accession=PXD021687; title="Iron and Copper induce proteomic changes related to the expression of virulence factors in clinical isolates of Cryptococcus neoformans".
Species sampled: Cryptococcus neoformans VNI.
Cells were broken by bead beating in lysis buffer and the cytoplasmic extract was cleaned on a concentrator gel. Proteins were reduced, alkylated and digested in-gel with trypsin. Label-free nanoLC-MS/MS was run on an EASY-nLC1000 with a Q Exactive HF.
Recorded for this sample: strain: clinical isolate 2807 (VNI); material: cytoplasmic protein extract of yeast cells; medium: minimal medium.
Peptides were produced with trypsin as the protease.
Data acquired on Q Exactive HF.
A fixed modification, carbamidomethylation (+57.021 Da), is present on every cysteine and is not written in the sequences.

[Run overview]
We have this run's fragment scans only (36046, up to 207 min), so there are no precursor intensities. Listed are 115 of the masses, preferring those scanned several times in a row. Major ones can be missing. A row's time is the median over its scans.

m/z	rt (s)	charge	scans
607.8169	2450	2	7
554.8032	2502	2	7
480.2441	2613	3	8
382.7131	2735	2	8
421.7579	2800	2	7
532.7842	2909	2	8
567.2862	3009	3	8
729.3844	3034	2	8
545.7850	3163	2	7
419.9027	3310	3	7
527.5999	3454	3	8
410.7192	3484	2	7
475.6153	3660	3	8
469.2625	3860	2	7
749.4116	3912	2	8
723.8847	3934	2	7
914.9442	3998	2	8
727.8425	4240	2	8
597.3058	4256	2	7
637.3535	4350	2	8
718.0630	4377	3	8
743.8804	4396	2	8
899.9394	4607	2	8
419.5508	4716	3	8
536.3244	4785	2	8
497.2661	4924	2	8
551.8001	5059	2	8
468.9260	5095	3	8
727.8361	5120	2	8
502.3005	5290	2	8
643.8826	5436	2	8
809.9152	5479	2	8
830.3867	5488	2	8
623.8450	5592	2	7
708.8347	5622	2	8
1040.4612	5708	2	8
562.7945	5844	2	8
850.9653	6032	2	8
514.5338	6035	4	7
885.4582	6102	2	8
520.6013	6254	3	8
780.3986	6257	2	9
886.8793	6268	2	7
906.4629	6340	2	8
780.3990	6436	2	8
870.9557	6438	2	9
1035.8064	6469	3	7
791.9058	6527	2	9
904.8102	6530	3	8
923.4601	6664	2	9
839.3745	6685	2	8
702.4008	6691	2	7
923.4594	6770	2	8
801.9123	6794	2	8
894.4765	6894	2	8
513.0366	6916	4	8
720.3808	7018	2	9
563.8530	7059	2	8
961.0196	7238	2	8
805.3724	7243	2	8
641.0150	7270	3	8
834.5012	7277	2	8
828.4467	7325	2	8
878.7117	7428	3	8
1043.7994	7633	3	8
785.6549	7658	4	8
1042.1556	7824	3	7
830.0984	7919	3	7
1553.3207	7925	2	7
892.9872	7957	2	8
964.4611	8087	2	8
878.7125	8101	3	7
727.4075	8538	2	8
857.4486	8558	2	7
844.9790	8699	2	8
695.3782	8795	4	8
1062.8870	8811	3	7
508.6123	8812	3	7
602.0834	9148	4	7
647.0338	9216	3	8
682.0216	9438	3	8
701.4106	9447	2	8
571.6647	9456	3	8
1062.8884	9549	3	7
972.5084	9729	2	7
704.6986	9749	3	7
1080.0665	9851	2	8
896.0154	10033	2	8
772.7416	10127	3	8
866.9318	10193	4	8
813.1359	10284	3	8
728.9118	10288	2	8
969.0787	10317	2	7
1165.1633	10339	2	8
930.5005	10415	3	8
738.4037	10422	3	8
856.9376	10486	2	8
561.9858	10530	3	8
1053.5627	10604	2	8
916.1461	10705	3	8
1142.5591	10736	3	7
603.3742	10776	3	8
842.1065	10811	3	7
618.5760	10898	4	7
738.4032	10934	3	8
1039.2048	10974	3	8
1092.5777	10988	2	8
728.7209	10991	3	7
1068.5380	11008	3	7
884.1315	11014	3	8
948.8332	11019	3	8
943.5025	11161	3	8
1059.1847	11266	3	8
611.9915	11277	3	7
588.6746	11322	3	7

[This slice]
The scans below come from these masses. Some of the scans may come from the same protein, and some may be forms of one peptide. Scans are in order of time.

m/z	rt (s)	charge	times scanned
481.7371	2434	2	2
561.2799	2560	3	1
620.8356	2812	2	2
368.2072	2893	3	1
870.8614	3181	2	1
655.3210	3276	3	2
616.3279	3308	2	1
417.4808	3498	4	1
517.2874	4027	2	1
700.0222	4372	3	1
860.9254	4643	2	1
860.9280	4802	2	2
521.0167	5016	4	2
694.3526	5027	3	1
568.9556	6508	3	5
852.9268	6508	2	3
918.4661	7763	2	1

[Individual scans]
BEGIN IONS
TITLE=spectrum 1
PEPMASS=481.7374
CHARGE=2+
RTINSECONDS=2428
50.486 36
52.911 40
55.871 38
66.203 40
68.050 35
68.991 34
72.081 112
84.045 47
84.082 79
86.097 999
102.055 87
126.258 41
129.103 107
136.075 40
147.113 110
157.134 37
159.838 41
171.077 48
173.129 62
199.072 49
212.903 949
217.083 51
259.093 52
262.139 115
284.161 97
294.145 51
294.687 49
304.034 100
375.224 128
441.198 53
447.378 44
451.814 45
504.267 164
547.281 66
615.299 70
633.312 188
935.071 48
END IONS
First choice: ESIEELDK - 99%
Annotated peaks: 147.113 is y1 | 262.139 is y2 | 375.224 is y3 | 504.267 is y4 | 633.312 is y5 | 217.083 is b2 | 129.103 is y1-H2O | 615.299 is y5-H2O | 199.072 is b2-H2O | 441.198 is b4-H2O | 102.055 is a1 | 259.093 is int EE | 84.045 is immonium E-H2O | 84.082 is immonium K-NH3 | 86.097 is immonium L/I

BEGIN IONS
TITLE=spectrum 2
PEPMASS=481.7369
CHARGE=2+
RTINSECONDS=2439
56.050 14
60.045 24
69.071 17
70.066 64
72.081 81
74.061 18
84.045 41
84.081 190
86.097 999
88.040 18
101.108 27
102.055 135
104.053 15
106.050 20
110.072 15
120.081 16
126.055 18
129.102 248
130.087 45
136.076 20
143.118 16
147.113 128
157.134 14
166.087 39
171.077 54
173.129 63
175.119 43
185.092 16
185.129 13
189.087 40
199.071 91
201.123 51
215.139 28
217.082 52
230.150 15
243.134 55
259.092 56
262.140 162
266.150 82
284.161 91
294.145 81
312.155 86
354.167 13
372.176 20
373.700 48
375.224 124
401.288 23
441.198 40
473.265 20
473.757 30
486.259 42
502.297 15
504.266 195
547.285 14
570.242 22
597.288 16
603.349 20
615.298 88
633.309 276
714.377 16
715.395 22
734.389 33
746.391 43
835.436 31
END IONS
Same precursor as scan 1 and at about the same time. Shared peaks include that scan's b2, y1, y2, y3, y4 and y5.
First choice: ESIEELDK - 99%
Annotated peaks: 147.113 is y1 | 262.140 is y2 | 375.224 is y3 | 504.266 is y4 | 633.309 is y5 | 746.391 is y6 | 373.700 is y6(2+) | 217.082 is b2 | 129.102 is y1-H2O | 130.087 is y1-NH3 | 486.259 is y4-H2O | 615.298 is y5-H2O | 199.071 is b2-H2O | 312.155 is b3-H2O | 441.198 is b4-H2O | 570.242 is b5-H2O | 102.055 is a1 | 189.087 is a2 | 173.129 is int SI-CO | 201.123 is int SI | 215.139 is int IE-CO | 243.134 is int IE | 259.092 is int EE | 354.167 is int IEE-H2O | 372.176 is int IEE | 60.045 is immonium S | 84.045 is immonium E-H2O | 84.081 is immonium K-NH3 | 86.097 is immonium L/I | 88.040 is immonium D | 101.108 is immonium K

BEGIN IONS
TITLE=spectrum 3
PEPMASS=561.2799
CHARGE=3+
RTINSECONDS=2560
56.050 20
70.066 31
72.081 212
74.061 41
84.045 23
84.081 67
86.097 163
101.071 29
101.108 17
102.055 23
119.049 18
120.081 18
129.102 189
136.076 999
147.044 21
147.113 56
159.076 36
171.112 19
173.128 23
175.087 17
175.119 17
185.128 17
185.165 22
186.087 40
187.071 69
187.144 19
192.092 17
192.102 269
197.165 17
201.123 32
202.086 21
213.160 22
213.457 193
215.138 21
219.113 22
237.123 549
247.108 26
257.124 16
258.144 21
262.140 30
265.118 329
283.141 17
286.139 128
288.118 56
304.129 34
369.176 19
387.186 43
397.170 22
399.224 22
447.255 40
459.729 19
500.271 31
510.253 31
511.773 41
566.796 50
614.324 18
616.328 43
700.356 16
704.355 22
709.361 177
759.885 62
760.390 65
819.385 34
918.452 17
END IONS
First choice: YTGEVLTVDEQGKDK - 99%
Annotated peaks: 147.113 is y1 | 74.061 is y1(2+) | 262.140 is y2 | 447.255 is y4 | 704.355 is y6 | 819.385 is y7 | 918.452 is y8 | 459.729 is y8(2+) | 510.253 is y9(2+) | 566.796 is y10(2+) | 616.328 is y11(2+) | 709.361 is y13(2+) | 759.885 is y14(2+) | 265.118 is b2 | 129.102 is y1-H2O | 700.356 is y13-H2O(2+) | 247.108 is b2-H2O | 304.129 is b3-H2O | 237.123 is a2 | 159.076 is int TG | 173.128 is int TV-CO | 185.165 is int VL-CO | 186.087 is int QG | 187.071 is int GE | 187.144 is int LT-CO | 201.123 is int TV | 213.160 is int VL | 215.138 is int LT | 286.139 is int GEV | 288.118 is int TGE | 387.186 is int TGEV | 399.224 is int GEVL | 72.081 is immonium V | 84.045 is immonium E-H2O | 84.081 is immonium K-NH3 | 86.097 is immonium L/I | 101.071 is immonium Q | 101.108 is immonium K | 102.055 is immonium E | 136.076 is immonium Y | 760.390 is y14(2+) 13C

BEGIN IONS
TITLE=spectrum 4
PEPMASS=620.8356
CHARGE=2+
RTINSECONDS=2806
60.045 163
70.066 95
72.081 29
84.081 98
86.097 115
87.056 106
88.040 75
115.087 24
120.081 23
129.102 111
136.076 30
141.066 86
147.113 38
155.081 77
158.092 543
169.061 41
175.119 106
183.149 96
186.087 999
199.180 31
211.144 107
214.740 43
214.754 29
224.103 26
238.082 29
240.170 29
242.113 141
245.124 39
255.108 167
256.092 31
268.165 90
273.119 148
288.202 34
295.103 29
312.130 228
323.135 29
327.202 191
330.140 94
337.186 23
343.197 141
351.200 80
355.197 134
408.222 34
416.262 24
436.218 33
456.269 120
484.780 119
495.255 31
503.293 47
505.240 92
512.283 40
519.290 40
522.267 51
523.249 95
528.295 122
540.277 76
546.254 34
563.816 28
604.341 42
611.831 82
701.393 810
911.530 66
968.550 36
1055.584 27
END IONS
First choice: NASGPLPTSQIR - 99%
Annotated peaks: 175.119 is y1 | 288.202 is y2 | 416.262 is y3 | 503.293 is y4 | 604.341 is y5 | 701.393 is y6 | 351.200 is y6(2+) | 911.530 is y8 | 456.269 is y8(2+) | 968.550 is y9 | 484.780 is y9(2+) | 1055.584 is y10 | 528.295 is y10(2+) | 563.816 is y11(2+) | 186.087 is b2 | 273.119 is b3 | 330.140 is b4 | 540.277 is b6 | 519.290 is y10-H2O(2+) | 169.061 is b2-NH3 | 255.108 is b3-H2O | 256.092 is b3-NH3 | 312.130 is b4-H2O | 522.267 is b6-H2O | 523.249 is b6-NH3 | 87.056 is a1 | 158.092 is a2 | 245.124 is a3 | 512.283 is a6 | 611.831 is prec-H2O(2+) | 155.081 is int GP | 183.149 is int PL-CO | 211.144 is int PL | 224.103 is int SGP-H2O | 242.113 is int SGP | 268.165 is int GPL | 355.197 is int SGPL | 60.045 is immonium S | 70.066 is immonium P | 86.097 is immonium L/I

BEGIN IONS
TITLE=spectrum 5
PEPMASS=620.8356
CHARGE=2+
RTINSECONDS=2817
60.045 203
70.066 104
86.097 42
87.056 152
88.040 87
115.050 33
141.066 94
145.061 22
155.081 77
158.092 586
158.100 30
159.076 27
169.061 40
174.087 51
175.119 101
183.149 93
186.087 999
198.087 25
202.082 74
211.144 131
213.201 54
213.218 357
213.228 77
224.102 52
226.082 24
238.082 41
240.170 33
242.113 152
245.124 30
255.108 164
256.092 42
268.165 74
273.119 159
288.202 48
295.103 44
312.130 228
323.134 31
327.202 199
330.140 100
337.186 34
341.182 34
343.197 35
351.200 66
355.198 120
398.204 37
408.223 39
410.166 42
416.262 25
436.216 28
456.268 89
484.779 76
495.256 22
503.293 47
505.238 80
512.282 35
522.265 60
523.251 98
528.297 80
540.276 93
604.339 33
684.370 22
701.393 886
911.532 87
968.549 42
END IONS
The same precursor as scan 4 and at about the same time. Shared peaks include that scan's y5, y6, y6(2+), y8, y8(2+), y9, y9(2+) and y10(2+).
First choice: NASGPLPTSQIR - 99%
Annotated peaks: 175.119 is y1 | 288.202 is y2 | 416.262 is y3 | 503.293 is y4 | 604.339 is y5 | 701.393 is y6 | 351.200 is y6(2+) | 911.532 is y8 | 456.268 is y8(2+) | 968.549 is y9 | 484.779 is y9(2+) | 528.297 is y10(2+) | 186.087 is b2 | 273.119 is b3 | 330.140 is b4 | 540.276 is b6 | 684.370 is y6-NH3 | 169.061 is b2-NH3 | 255.108 is b3-H2O | 256.092 is b3-NH3 | 312.130 is b4-H2O | 410.166 is b5-NH3 | 522.265 is b6-H2O | 523.251 is b6-NH3 | 87.056 is a1 | 158.092 is a2 | 245.124 is a3 | 512.282 is a6 | 141.066 is int AS-H2O | 145.061 is int SG | 155.081 is int GP | 159.076 is int AS | 183.149 is int PL-CO | 211.144 is int PL | 224.102 is int SGP-H2O | 242.113 is int SGP | 268.165 is int GPL | 355.198 is int SGPL | 60.045 is immonium S | 70.066 is immonium P | 86.097 is immonium L/I

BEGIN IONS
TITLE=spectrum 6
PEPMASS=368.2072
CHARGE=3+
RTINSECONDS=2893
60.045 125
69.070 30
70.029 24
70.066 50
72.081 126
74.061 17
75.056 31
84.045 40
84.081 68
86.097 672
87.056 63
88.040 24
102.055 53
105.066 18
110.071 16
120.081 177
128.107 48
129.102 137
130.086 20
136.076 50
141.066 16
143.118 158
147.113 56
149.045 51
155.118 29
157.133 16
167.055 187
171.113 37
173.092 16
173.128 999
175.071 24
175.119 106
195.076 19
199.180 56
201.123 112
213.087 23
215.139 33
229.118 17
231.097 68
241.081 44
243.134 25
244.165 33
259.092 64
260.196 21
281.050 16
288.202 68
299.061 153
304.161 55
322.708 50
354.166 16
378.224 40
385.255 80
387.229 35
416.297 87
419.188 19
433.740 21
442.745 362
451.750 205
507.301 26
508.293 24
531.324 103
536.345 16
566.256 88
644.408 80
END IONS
First choice: SIEELDKIR - 99%
Annotated peaks: 175.119 is y1 | 288.202 is y2 | 416.297 is y3 | 531.324 is y4 | 644.408 is y5 | 322.708 is y5(2+) | 387.229 is y6(2+) | 451.750 is y7(2+) | 508.293 is y8(2+) | 201.123 is b2 | 378.224 is y6-H2O(2+) | 442.745 is y7-H2O(2+) | 60.045 is a1 | 173.128 is a2 | 215.139 is int IE-CO | 229.118 is int LD | 231.097 is int EE-CO | 241.081 is int EE-H2O | 243.134 is int IE | 259.092 is int EE | 84.045 is immonium E-H2O | 84.081 is immonium K-NH3 | 86.097 is immonium L/I | 88.040 is immonium D | 102.055 is immonium E

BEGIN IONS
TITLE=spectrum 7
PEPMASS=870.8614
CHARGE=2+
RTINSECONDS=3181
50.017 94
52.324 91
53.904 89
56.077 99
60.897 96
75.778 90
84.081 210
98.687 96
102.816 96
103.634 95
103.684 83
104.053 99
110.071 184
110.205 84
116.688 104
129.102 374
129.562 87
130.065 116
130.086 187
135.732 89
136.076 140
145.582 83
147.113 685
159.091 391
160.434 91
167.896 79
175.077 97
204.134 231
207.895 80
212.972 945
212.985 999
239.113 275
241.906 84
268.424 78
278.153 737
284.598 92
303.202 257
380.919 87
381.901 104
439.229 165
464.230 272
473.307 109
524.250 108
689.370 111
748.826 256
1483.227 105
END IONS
First choice: EDYPERNDEEWMK - 90%
Annotated peaks: 147.113 is y1 | 278.153 is y2 | 464.230 is y3 | 748.826 is y11(2+) | 129.102 is y1-H2O | 130.086 is y1-NH3 | 84.081 is immonium K-NH3 | 104.053 is immonium M | 136.076 is immonium Y | 159.091 is immonium W
Probably co-isolated: HTSLHITANQYGIVGK, 2+, precursor 869.97. Ions: 204.134 is y2 | 239.113 is b2 | 303.202 is y3 | 439.229 is b4 | 473.307 is y5 | 689.370 is b6

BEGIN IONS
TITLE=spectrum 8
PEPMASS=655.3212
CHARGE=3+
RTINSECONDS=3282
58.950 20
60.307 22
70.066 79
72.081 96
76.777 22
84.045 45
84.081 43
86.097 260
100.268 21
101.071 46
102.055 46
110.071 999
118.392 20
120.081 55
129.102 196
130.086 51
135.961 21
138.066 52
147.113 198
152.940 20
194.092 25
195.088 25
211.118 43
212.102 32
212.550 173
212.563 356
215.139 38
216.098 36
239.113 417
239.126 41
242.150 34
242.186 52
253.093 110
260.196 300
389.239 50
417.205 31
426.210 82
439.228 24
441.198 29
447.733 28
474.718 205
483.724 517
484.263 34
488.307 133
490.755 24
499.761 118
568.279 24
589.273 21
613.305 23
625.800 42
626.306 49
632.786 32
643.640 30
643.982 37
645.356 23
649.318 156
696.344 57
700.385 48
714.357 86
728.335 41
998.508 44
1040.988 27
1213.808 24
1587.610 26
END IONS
First choice: HTLSFQHDPNSPDVELK - 99%
Annotated peaks: 147.113 is y1 | 260.196 is y2 | 389.239 is y3 | 488.307 is y4 | 700.385 is y6 | 998.508 is y9 | 499.761 is y9(2+) | 625.800 is y11(2+) | 239.113 is b2 | 439.228 is b4 | 714.357 is b6 | 426.210 is b7(2+) | 483.724 is b8(2+) | 589.273 is b10(2+) | 632.786 is b11(2+) | 129.102 is y1-H2O | 130.086 is y1-NH3 | 242.186 is y2-H2O | 490.755 is y9-H2O(2+) | 696.344 is b6-H2O | 417.205 is b7-H2O(2+) | 474.718 is b8-H2O(2+) | 211.118 is a2 | 649.318 is prec-H2O(3+) | 212.102 is int PN | 215.139 is int TL | 253.093 is int HD | 441.198 is int PDVE | 70.066 is immonium P | 72.081 is immonium V | 84.045 is immonium E-H2O | 84.081 is immonium K-NH3 | 86.097 is immonium L/I | 101.071 is immonium Q | 102.055 is immonium E | 110.071 is immonium H | 120.081 is immonium F | 626.306 is y11(2+) 13C

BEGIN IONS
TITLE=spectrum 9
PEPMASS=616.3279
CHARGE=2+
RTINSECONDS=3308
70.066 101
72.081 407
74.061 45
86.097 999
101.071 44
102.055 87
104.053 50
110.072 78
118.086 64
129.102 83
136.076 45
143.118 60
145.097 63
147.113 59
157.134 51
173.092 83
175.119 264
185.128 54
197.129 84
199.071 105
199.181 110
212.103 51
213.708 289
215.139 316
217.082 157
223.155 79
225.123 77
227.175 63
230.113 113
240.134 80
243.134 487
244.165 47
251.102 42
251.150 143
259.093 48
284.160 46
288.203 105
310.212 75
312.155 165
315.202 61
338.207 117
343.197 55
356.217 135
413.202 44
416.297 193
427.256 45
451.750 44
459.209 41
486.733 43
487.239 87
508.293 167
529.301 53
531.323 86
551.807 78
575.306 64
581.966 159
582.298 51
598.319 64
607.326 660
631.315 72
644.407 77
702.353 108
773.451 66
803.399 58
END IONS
Against scan 6, the neutral mass is about 129.04 Da heavier. Recurring here: scan 6's y1, y2, y3, y4, y5, y7(2+) and y8(2+).
First choice: ESIEELDKIR - 99%
Annotated peaks: 175.119 is y1 | 288.203 is y2 | 416.297 is y3 | 531.323 is y4 | 644.407 is y5 | 773.451 is y6 | 451.750 is y7(2+) | 508.293 is y8(2+) | 551.807 is y9(2+) | 217.082 is b2 | 459.209 is b4 | 199.071 is b2-H2O | 312.155 is b3-H2O | 102.055 is a1 | 607.326 is prec-H2O(2+) | 259.093 is int EE | 86.097 is immonium L/I
Probably co-isolated: ELIATANDNLR, 2+, precursor 615.33. Ions: 243.134 is b2 | 356.217 is b3 | 427.256 is b4 | 631.315 is y5 | 702.353 is y6 | 803.399 is y7

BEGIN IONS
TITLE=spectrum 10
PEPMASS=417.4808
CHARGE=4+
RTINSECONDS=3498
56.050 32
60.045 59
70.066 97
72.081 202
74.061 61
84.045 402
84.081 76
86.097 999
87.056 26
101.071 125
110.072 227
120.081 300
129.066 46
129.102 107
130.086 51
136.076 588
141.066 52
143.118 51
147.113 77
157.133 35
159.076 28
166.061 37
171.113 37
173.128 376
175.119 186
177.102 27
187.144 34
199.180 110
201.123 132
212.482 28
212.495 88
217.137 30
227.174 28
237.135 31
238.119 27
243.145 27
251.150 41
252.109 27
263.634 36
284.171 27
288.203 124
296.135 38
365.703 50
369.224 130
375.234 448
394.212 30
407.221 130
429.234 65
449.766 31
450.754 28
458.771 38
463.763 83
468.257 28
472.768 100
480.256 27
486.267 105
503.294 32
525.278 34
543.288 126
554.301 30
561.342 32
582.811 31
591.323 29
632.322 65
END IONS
First choice: TGHAILHTLYGQSLR - 99%
Annotated peaks: 175.119 is y1 | 288.203 is y2 | 375.234 is y3 | 503.294 is y4 | 159.076 is b2 | 296.135 is b3 | 480.256 is b5 | 365.703 is b7(2+) | 472.768 is b9(2+) | 554.301 is b10(2+) | 582.811 is b11(2+) | 486.267 is y4-NH3 | 243.145 is y4-H2O(2+) | 543.288 is y5-NH3 | 141.066 is b2-H2O | 407.221 is b8-H2O(2+) | 463.763 is b9-H2O(2+) | 74.061 is a1 | 173.128 is int SL-CO | 199.180 is int IL-CO | 201.123 is int SL | 227.174 is int IL | 251.150 is int LH | 60.045 is immonium S | 84.045 is immonium Q-NH3 | 86.097 is immonium L/I | 101.071 is immonium Q | 110.072 is immonium H | 136.076 is immonium Y

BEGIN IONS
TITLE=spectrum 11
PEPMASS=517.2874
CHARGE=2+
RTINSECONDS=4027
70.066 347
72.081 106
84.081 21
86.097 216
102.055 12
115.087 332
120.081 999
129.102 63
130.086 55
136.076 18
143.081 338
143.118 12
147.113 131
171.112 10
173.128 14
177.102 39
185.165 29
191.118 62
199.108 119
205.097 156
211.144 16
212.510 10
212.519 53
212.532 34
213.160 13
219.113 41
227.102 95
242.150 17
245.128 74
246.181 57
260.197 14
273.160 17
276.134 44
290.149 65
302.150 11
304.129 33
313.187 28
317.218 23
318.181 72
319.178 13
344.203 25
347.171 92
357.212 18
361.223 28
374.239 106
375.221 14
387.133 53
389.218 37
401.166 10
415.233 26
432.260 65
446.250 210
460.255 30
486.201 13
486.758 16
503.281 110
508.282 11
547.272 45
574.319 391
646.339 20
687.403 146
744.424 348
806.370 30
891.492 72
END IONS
First choice: AAFGLAEGGLK - 99%
Annotated peaks: 147.113 is y1 | 260.197 is y2 | 317.218 is y3 | 374.239 is y4 | 503.281 is y5 | 574.319 is y6 | 687.403 is y7 | 344.203 is y7(2+) | 744.424 is y8 | 891.492 is y9 | 446.250 is y9(2+) | 143.081 is b2 | 290.149 is b3 | 347.171 is b4 | 460.255 is b5 | 129.102 is y1-H2O | 130.086 is y1-NH3 | 357.212 is y4-NH3 | 115.087 is a2 | 319.178 is a4 | 432.260 is a5 | 508.282 is prec-H2O(2+) | 143.118 is int GL-CO | 171.112 is int GL | 177.102 is int FG-CO | 191.118 is int AF-CO | 205.097 is int FG | 219.113 is int AF | 242.150 is int GLA | 276.134 is int AFG | 318.181 is int FGL | 389.218 is int AFGL | 84.081 is immonium K-NH3 | 86.097 is immonium L/I | 102.055 is immonium E | 120.081 is immonium F

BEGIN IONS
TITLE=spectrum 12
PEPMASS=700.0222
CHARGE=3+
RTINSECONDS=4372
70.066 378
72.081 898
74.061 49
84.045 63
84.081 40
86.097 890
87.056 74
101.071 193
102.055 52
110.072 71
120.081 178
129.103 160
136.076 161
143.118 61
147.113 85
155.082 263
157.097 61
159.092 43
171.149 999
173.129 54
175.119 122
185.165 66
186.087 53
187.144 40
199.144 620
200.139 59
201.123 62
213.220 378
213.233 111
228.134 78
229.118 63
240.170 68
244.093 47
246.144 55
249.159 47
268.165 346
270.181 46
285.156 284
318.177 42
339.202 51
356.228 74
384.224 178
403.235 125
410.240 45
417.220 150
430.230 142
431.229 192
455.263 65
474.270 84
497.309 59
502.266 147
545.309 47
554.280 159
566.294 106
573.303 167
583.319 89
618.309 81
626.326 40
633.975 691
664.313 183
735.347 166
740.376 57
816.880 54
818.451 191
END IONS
First choice: VVPGLYAAGEAACVSVHGANR - 90%
Annotated peaks: 175.119 is y1 | 417.220 is y4 | 554.280 is y5 | 740.376 is y7 | 664.313 is y13(2+) | 735.347 is y15(2+) | 816.880 is y16(2+) | 633.975 is y19(3+) | 199.144 is b2 | 171.149 is a2 | 155.082 is int PG | 186.087 is int AN | 268.165 is int PGL | 431.229 is int PGLY | 502.266 is int PGLYA | 573.303 is int PGLYAA | 70.066 is immonium P | 72.081 is immonium V | 84.045 is immonium E-H2O | 86.097 is immonium L/I | 87.056 is immonium N | 102.055 is immonium E | 110.072 is immonium H | 136.076 is immonium Y

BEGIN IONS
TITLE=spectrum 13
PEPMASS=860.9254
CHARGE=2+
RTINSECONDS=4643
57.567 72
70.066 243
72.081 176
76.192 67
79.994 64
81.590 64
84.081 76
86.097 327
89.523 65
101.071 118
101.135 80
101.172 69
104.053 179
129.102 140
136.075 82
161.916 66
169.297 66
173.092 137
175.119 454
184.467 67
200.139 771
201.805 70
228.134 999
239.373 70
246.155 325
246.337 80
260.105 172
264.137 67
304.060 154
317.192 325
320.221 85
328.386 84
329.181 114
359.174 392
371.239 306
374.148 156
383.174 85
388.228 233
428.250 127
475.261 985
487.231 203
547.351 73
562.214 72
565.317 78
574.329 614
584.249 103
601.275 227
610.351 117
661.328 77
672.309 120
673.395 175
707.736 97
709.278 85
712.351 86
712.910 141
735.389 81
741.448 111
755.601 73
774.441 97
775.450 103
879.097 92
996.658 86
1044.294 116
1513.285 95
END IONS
First choice: NIMQNAM(+15.99)QTVVSAAAR - 99%
Annotated peaks: 175.119 is y1 | 246.155 is y2 | 317.192 is y3 | 388.228 is y4 | 475.261 is y5 | 574.329 is y6 | 673.395 is y7 | 774.441 is y8 | 228.134 is b2 | 359.174 is b3 | 487.231 is b4 | 601.275 is b5 | 672.309 is b6 | 584.249 is b5-NH3 | 200.139 is a2 | 260.105 is int MQ | 329.181 is int QTV | 374.148 is int MQN | 428.250 is int QTVV | 72.081 is immonium V | 86.097 is immonium L/I | 101.071 is immonium Q | 104.053 is immonium M
Probably co-isolated: DAPDYFVLSGHM(+15.99)PVR, 2+, precursor 860.41. Ions: 371.239 is y3 | 562.214 is b5 | 709.278 is b6 | 712.351 is y6

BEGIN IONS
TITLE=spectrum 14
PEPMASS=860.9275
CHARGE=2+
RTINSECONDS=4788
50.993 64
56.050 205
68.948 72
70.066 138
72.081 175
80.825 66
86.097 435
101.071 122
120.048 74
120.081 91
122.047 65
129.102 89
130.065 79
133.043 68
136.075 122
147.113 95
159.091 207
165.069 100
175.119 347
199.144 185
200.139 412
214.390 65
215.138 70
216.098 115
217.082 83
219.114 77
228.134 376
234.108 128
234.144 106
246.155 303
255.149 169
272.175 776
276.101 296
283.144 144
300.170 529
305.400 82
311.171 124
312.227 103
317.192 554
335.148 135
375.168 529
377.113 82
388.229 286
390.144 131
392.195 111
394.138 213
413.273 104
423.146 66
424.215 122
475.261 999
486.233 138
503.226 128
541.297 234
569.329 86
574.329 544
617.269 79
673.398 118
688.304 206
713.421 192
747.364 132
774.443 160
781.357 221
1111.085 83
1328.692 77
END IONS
Same precursor as scan 13, but 2 min later. A modification may sit on another residue here, which would move the fragments between the two sites. Recurring here: scan 13's y1, y2, y3, y4, y5, y6, y7 and y8.
First choice: NIM(+15.99)QNAMQTVVSAAAR - 99%
Annotated peaks: 175.119 is y1 | 246.155 is y2 | 317.192 is y3 | 388.229 is y4 | 475.261 is y5 | 574.329 is y6 | 673.398 is y7 | 774.443 is y8 | 747.364 is y14(2+) | 228.134 is b2 | 375.168 is b3 | 503.226 is b4 | 617.269 is b5 | 688.304 is b6 | 311.171 is b3-CH4SO | 200.139 is a2 | 199.144 is int VV | 276.101 is int M(+15.99)Q | 390.144 is int M(+15.99)QN | 72.081 is immonium V | 86.097 is immonium L/I | 101.071 is immonium Q

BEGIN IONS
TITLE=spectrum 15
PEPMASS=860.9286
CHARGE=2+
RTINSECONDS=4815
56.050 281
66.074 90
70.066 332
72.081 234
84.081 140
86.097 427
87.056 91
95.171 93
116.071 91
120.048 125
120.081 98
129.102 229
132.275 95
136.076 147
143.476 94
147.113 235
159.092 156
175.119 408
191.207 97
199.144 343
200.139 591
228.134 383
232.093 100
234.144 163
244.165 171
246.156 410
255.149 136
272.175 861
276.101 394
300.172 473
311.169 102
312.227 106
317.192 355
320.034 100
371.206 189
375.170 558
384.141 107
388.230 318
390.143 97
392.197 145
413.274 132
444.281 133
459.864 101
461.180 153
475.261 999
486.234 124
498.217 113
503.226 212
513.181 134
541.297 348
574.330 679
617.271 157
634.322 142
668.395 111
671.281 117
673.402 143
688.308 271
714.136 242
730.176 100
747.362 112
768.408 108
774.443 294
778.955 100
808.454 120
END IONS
Same precursor as scan 14 and at about the same time. Shared peaks include scan 14's y2, y3, y4, y5, y6, y7, y8 and y14(2+).
First choice: NIM(+15.99)QNAMQTVVSAAAR - 99%
Annotated peaks: 175.119 is y1 | 246.156 is y2 | 317.192 is y3 | 388.230 is y4 | 475.261 is y5 | 574.330 is y6 | 673.402 is y7 | 774.443 is y8 | 747.362 is y14(2+) | 228.134 is b2 | 375.170 is b3 | 503.226 is b4 | 617.271 is b5 | 688.308 is b6 | 371.206 is y4-NH3 | 311.169 is b3-CH4SO | 671.281 is b6-NH3 | 87.056 is a1 | 200.139 is a2 | 199.144 is int VV | 276.101 is int M(+15.99)Q | 390.143 is int M(+15.99)QN | 461.180 is int M(+15.99)QNA | 72.081 is immonium V | 86.097 is immonium L/I

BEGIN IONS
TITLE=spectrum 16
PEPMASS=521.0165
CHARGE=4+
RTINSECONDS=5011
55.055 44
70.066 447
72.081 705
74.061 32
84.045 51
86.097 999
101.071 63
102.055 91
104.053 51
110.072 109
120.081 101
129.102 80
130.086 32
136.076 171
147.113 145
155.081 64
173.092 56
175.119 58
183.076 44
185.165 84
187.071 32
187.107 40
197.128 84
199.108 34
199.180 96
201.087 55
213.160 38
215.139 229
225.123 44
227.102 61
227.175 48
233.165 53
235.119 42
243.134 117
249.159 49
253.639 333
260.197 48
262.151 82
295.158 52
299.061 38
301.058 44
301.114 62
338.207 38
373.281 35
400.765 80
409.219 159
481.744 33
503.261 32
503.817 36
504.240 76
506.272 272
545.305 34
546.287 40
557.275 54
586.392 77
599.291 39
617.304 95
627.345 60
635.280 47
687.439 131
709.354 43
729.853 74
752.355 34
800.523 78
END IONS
First choice: EAPHTVIELEHYGVPFSR - 90%
Annotated peaks: 175.119 is y1 | 262.151 is y2 | 409.219 is y3 | 506.272 is y4 | 253.639 is y4(2+) | 481.744 is y8(2+) | 201.087 is b2 | 183.076 is b2-H2O | 617.304 is b6-H2O | 729.853 is b13-H2O(2+) | 102.055 is a1 | 173.092 is a2 | 185.165 is int VI-CO | 197.128 is int VP | 213.160 is int VI | 235.119 is int PH | 70.066 is immonium P | 72.081 is immonium V | 74.061 is immonium T | 84.045 is immonium E-H2O | 86.097 is immonium L/I | 110.072 is immonium H | 120.081 is immonium F | 136.076 is immonium Y
Probably co-isolated: EILTNVILK, 2+, precursor 521.83. Ions: 147.113 is y1 | 243.134 is b2 | 260.197 is y2 | 373.281 is y3 | 586.392 is y5 | 687.439 is y6 | 800.523 is y7

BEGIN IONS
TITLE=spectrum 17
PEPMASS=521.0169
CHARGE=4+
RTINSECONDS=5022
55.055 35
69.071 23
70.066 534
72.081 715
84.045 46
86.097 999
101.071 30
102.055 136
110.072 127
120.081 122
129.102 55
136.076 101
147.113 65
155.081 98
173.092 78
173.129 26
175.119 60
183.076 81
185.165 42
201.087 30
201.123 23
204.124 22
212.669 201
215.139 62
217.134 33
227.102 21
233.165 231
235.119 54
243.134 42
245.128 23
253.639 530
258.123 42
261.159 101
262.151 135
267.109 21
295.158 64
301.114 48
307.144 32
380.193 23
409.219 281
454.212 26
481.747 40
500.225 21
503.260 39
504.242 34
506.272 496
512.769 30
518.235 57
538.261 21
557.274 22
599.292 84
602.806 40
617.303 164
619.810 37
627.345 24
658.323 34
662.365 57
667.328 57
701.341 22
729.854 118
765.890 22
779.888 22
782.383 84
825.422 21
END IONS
The same precursor as scan 16 and at about the same time. Recurring here: scan 16's b2, y1, y2, y3, y4, y4(2+) and y8(2+).
First choice: EAPHTVIELEHYGVPFSR - 99%
Annotated peaks: 175.119 is y1 | 262.151 is y2 | 409.219 is y3 | 506.272 is y4 | 253.639 is y4(2+) | 662.365 is y6 | 825.422 is y7 | 481.747 is y8(2+) | 602.806 is y10(2+) | 667.328 is y11(2+) | 201.087 is b2 | 245.128 is y2-NH3 | 658.323 is y11-H2O(2+) | 183.076 is b2-H2O | 518.235 is b5-H2O | 617.303 is b6-H2O | 619.810 is b11-H2O(2+) | 701.341 is b12-H2O(2+) | 729.854 is b13-H2O(2+) | 102.055 is a1 | 173.092 is a2 | 173.129 is int TV-CO | 201.123 is int TV | 215.139 is int IE-CO | 235.119 is int PH | 243.134 is int IE | 267.109 is int EH | 380.193 is int LEH | 70.066 is immonium P | 72.081 is immonium V | 84.045 is immonium E-H2O | 86.097 is immonium L/I | 110.072 is immonium H | 120.081 is immonium F | 136.076 is immonium Y

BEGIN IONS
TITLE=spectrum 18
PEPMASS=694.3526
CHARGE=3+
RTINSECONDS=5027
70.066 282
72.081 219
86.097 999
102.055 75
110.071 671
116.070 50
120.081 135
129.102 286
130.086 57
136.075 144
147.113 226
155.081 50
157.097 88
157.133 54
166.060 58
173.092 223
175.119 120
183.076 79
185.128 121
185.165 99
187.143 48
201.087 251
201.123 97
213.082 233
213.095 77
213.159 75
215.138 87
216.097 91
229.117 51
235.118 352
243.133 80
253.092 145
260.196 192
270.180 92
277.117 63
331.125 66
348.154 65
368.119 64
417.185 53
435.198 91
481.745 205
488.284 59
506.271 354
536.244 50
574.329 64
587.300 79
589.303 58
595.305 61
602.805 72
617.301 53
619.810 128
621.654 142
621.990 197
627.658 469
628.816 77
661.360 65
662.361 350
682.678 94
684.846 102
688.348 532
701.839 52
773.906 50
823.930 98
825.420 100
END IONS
Same neutral mass as scan 16, at another charge and at about the same time. The peaks in common include that scan's b2, y1, y4 and y8(2+).
First choice: EAPHTVIELEHYGVPFSR - 99%
Annotated peaks: 175.119 is y1 | 506.271 is y4 | 662.361 is y6 | 825.420 is y7 | 481.745 is y8(2+) | 602.805 is y10(2+) | 823.930 is y14(2+) | 595.305 is y15(3+) | 627.658 is y16(3+) | 201.087 is b2 | 435.198 is b4 | 536.244 is b5 | 628.816 is b11(2+) | 183.076 is b2-H2O | 417.185 is b4-H2O | 617.301 is b6-H2O | 619.810 is b11-H2O(2+) | 102.055 is a1 | 173.092 is a2 | 688.348 is prec-H2O(3+) | 129.102 is int GV-CO | 157.097 is int GV | 185.165 is int VI-CO | 201.123 is int TV | 213.159 is int VI | 215.138 is int IE-CO | 235.118 is int PH | 243.133 is int IE | 70.066 is immonium P | 72.081 is immonium V | 86.097 is immonium L/I | 110.071 is immonium H | 120.081 is immonium F | 136.075 is immonium Y

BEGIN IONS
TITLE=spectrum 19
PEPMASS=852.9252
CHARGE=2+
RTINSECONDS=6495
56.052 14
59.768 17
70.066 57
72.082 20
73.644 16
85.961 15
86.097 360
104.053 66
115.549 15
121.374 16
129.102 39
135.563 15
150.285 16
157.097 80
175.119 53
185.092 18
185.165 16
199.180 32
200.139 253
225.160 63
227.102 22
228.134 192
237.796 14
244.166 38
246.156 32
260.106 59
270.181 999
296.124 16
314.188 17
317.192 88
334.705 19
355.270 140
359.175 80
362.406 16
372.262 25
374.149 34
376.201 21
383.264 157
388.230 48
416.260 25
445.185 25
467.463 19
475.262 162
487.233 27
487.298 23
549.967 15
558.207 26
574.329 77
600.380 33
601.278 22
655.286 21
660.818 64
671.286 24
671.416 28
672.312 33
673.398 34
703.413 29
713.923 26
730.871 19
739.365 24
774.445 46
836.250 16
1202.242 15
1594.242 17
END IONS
Compared with scan 13, this peptide measures about 16.00 Da lighter. The peaks in common include that scan's y1, y2, y3, y4, y5, y6, y7 and y8.
First choice: NIMQNAMQTVVSAAAR - 90%
Annotated peaks: 175.119 is y1 | 246.156 is y2 | 317.192 is y3 | 388.230 is y4 | 475.262 is y5 | 574.329 is y6 | 673.398 is y7 | 774.445 is y8 | 739.365 is y14(2+) | 228.134 is b2 | 359.175 is b3 | 487.233 is b4 | 601.278 is b5 | 672.312 is b6 | 655.286 is b6-NH3 | 200.139 is a2 | 260.106 is int MQ | 374.149 is int MQN | 445.185 is int MQNA | 72.082 is immonium V | 86.097 is immonium L/I | 104.053 is immonium M

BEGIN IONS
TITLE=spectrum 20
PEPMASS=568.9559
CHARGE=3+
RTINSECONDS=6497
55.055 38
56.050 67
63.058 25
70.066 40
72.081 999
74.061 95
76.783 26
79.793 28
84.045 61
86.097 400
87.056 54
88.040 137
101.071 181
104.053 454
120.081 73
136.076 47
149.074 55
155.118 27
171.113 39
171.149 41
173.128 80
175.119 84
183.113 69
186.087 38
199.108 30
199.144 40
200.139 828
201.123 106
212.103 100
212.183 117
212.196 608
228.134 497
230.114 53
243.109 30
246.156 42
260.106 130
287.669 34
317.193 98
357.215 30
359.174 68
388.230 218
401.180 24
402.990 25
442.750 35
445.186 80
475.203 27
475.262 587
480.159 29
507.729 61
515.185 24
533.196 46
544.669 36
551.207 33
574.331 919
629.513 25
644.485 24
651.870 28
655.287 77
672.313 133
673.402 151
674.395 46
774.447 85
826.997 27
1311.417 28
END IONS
The same neutral mass as scan 19, at another charge and at about the same time. The peaks in common include that scan's y1, y2, y3, y4, y5, y6, y7 and y8.
First choice: NIMQNAMQTVVSAAAR - 99%
Annotated peaks: 175.119 is y1 | 246.156 is y2 | 317.193 is y3 | 388.230 is y4 | 475.262 is y5 | 574.331 is y6 | 287.669 is y6(2+) | 673.402 is y7 | 774.447 is y8 | 228.134 is b2 | 359.174 is b3 | 672.313 is b6 | 442.750 is y9-H2O(2+) | 655.287 is b6-NH3 | 87.056 is a1 | 200.139 is a2 | 171.149 is int VV-CO | 173.128 is int TV-CO | 183.113 is int TV-H2O | 186.087 is int NA | 199.144 is int VV | 201.123 is int TV | 212.103 is int QT-H2O | 230.114 is int QT | 243.109 is int QN | 260.106 is int MQ | 357.215 is int VVSA | 445.186 is int MQNA | 72.081 is immonium V | 74.061 is immonium T | 84.045 is immonium Q-NH3 | 86.097 is immonium L/I | 101.071 is immonium Q | 104.053 is immonium M

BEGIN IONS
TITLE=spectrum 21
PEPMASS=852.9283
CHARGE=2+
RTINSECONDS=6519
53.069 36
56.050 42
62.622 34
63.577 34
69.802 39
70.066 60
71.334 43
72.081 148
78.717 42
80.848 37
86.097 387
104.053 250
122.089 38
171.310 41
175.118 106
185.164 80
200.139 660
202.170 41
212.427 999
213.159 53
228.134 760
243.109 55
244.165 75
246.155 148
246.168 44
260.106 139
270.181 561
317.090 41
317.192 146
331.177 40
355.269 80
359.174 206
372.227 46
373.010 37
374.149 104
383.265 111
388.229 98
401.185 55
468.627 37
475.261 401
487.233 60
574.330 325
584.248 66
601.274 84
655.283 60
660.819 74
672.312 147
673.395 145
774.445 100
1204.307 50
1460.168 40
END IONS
Same neutral mass as scan 20, in a different charge state and at about the same time. Recurring here: that scan's y1, y2, y3, y4, y5, y6, y7 and y8.
First choice: NIMQNAMQTVVSAAAR - 99%
Annotated peaks: 175.118 is y1 | 246.155 is y2 | 317.192 is y3 | 388.229 is y4 | 475.261 is y5 | 574.330 is y6 | 673.395 is y7 | 774.445 is y8 | 228.134 is b2 | 359.174 is b3 | 487.233 is b4 | 601.274 is b5 | 672.312 is b6 | 584.248 is b5-NH3 | 655.283 is b6-NH3 | 200.139 is a2 | 331.177 is a3 | 243.109 is int QN | 260.106 is int MQ | 374.149 is int MQN | 72.081 is immonium V | 86.097 is immonium L/I | 104.053 is immonium M

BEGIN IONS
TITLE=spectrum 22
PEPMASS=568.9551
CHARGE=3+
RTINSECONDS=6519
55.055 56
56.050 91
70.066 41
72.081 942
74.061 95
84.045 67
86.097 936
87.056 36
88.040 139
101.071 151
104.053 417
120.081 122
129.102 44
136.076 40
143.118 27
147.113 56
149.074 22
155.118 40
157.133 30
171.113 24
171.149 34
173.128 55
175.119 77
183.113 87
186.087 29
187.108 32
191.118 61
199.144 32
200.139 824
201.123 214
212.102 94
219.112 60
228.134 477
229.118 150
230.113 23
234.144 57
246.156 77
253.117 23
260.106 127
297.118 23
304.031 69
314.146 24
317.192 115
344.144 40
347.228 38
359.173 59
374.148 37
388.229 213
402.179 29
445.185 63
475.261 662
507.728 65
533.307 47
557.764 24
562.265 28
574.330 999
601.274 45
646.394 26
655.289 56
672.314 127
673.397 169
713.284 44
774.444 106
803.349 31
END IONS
Same neutral mass as scan 21, in a different charge state and at about the same time. Shared peaks include that scan's y1, y2, y3, y4, y5, y6, y7 and y8.
First choice: NIMQNAMQTVVSAAAR - 99%
Annotated peaks: 175.119 is y1 | 246.156 is y2 | 317.192 is y3 | 388.229 is y4 | 475.261 is y5 | 574.330 is y6 | 673.397 is y7 | 774.444 is y8 | 228.134 is b2 | 359.173 is b3 | 601.274 is b5 | 672.314 is b6 | 803.349 is b7 | 655.289 is b6-NH3 | 87.056 is a1 | 200.139 is a2 | 171.149 is int VV-CO | 173.128 is int TV-CO | 183.113 is int TV-H2O | 186.087 is int NA | 187.108 is int VS | 199.144 is int VV | 201.123 is int TV | 212.102 is int QT-H2O | 230.113 is int QT | 260.106 is int MQ | 314.146 is int QNA | 374.148 is int MQN | 445.185 is int MQNA | 72.081 is immonium V | 74.061 is immonium T | 84.045 is immonium Q-NH3 | 86.097 is immonium L/I | 101.071 is immonium Q | 104.053 is immonium M

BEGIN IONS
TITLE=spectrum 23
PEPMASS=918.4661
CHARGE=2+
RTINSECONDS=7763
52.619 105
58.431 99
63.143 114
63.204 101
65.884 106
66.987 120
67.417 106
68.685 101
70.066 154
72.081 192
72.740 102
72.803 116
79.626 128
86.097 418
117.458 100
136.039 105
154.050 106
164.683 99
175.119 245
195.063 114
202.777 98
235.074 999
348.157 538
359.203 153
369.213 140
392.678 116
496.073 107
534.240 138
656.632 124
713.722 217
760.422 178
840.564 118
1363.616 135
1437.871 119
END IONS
First choice: SM(+15.99)IWNSDLIETLELR - 90%
Annotated peaks: 175.119 is y1 | 760.422 is y6 | 235.074 is b2 | 348.157 is b3 | 534.240 is b4 | 86.097 is immonium L/I

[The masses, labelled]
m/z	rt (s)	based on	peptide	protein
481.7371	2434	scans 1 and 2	ESIEELDK	Succinate dehydrogenase [ubiquinone] flavoprotein subunit, mitochondrial (J9VU59)
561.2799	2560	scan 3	YTGEVLTVDEQGKDK	Succinate dehydrogenase [ubiquinone] flavoprotein subunit, mitochondrial (J9VU59)
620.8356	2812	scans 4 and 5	NASGPLPTSQIR	Succinate dehydrogenase [ubiquinone] flavoprotein subunit, mitochondrial (J9VU59)
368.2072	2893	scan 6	SIEELDKIR	Succinate dehydrogenase [ubiquinone] flavoprotein subunit, mitochondrial (J9VU59)
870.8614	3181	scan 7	EDYPERNDEEWMK	Succinate dehydrogenase [ubiquinone] flavoprotein subunit, mitochondrial (J9VU59)
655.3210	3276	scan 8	HTLSFQHDPNSPDVELK	Succinate dehydrogenase [ubiquinone] flavoprotein subunit, mitochondrial (J9VU59)
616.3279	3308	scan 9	ESIEELDKIR	Succinate dehydrogenase [ubiquinone] flavoprotein subunit, mitochondrial (J9VU59)
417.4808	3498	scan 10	TGHAILHTLYGQSLR	Succinate dehydrogenase [ubiquinone] flavoprotein subunit, mitochondrial (J9VU59)
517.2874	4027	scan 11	AAFGLAEGGLK	Succinate dehydrogenase [ubiquinone] flavoprotein subunit, mitochondrial (J9VU59)
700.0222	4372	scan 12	VVPGLYAAGEAACVSVHGANR	Succinate dehydrogenase [ubiquinone] flavoprotein subunit, mitochondrial (J9VU59)
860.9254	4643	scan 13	NIMQNAM(+15.99)QTVVSAAAR	Succinate dehydrogenase [ubiquinone] flavoprotein subunit, mitochondrial (J9VU59)
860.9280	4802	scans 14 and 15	NIM(+15.99)QNAMQTVVSAAAR	Succinate dehydrogenase [ubiquinone] flavoprotein subunit, mitochondrial (J9VU59)
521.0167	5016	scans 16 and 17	EAPHTVIELEHYGVPFSR	Succinate dehydrogenase [ubiquinone] flavoprotein subunit, mitochondrial (J9VU59)
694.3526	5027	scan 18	EAPHTVIELEHYGVPFSR	Succinate dehydrogenase [ubiquinone] flavoprotein subunit, mitochondrial (J9VU59)
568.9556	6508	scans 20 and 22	NIMQNAMQTVVSAAAR	Succinate dehydrogenase [ubiquinone] flavoprotein subunit, mitochondrial (J9VU59)
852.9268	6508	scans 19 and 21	NIMQNAMQTVVSAAAR	Succinate dehydrogenase [ubiquinone] flavoprotein subunit, mitochondrial (J9VU59)
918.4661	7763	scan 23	SM(+15.99)IWNSDLIETLELR	Succinate dehydrogenase [ubiquinone] flavoprotein subunit, mitochondrial (J9VU59)

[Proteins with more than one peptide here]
- Scans 1, 2, 3, 4, 5, 6, 7, 8, 9, 10, 11, 12, 13, 14, 15, 16, 17, 18, 19, 20, 21, 22 and 23: 13 peptides of Succinate dehydrogenase [ubiquinone] flavoprotein subunit, mitochondrial (CNAG_04189, J9VU59). These scans cover residues 64-74, 133-150, 184-198, 405-440, 480-501, 544-574 and 584-613 of its 637 residues.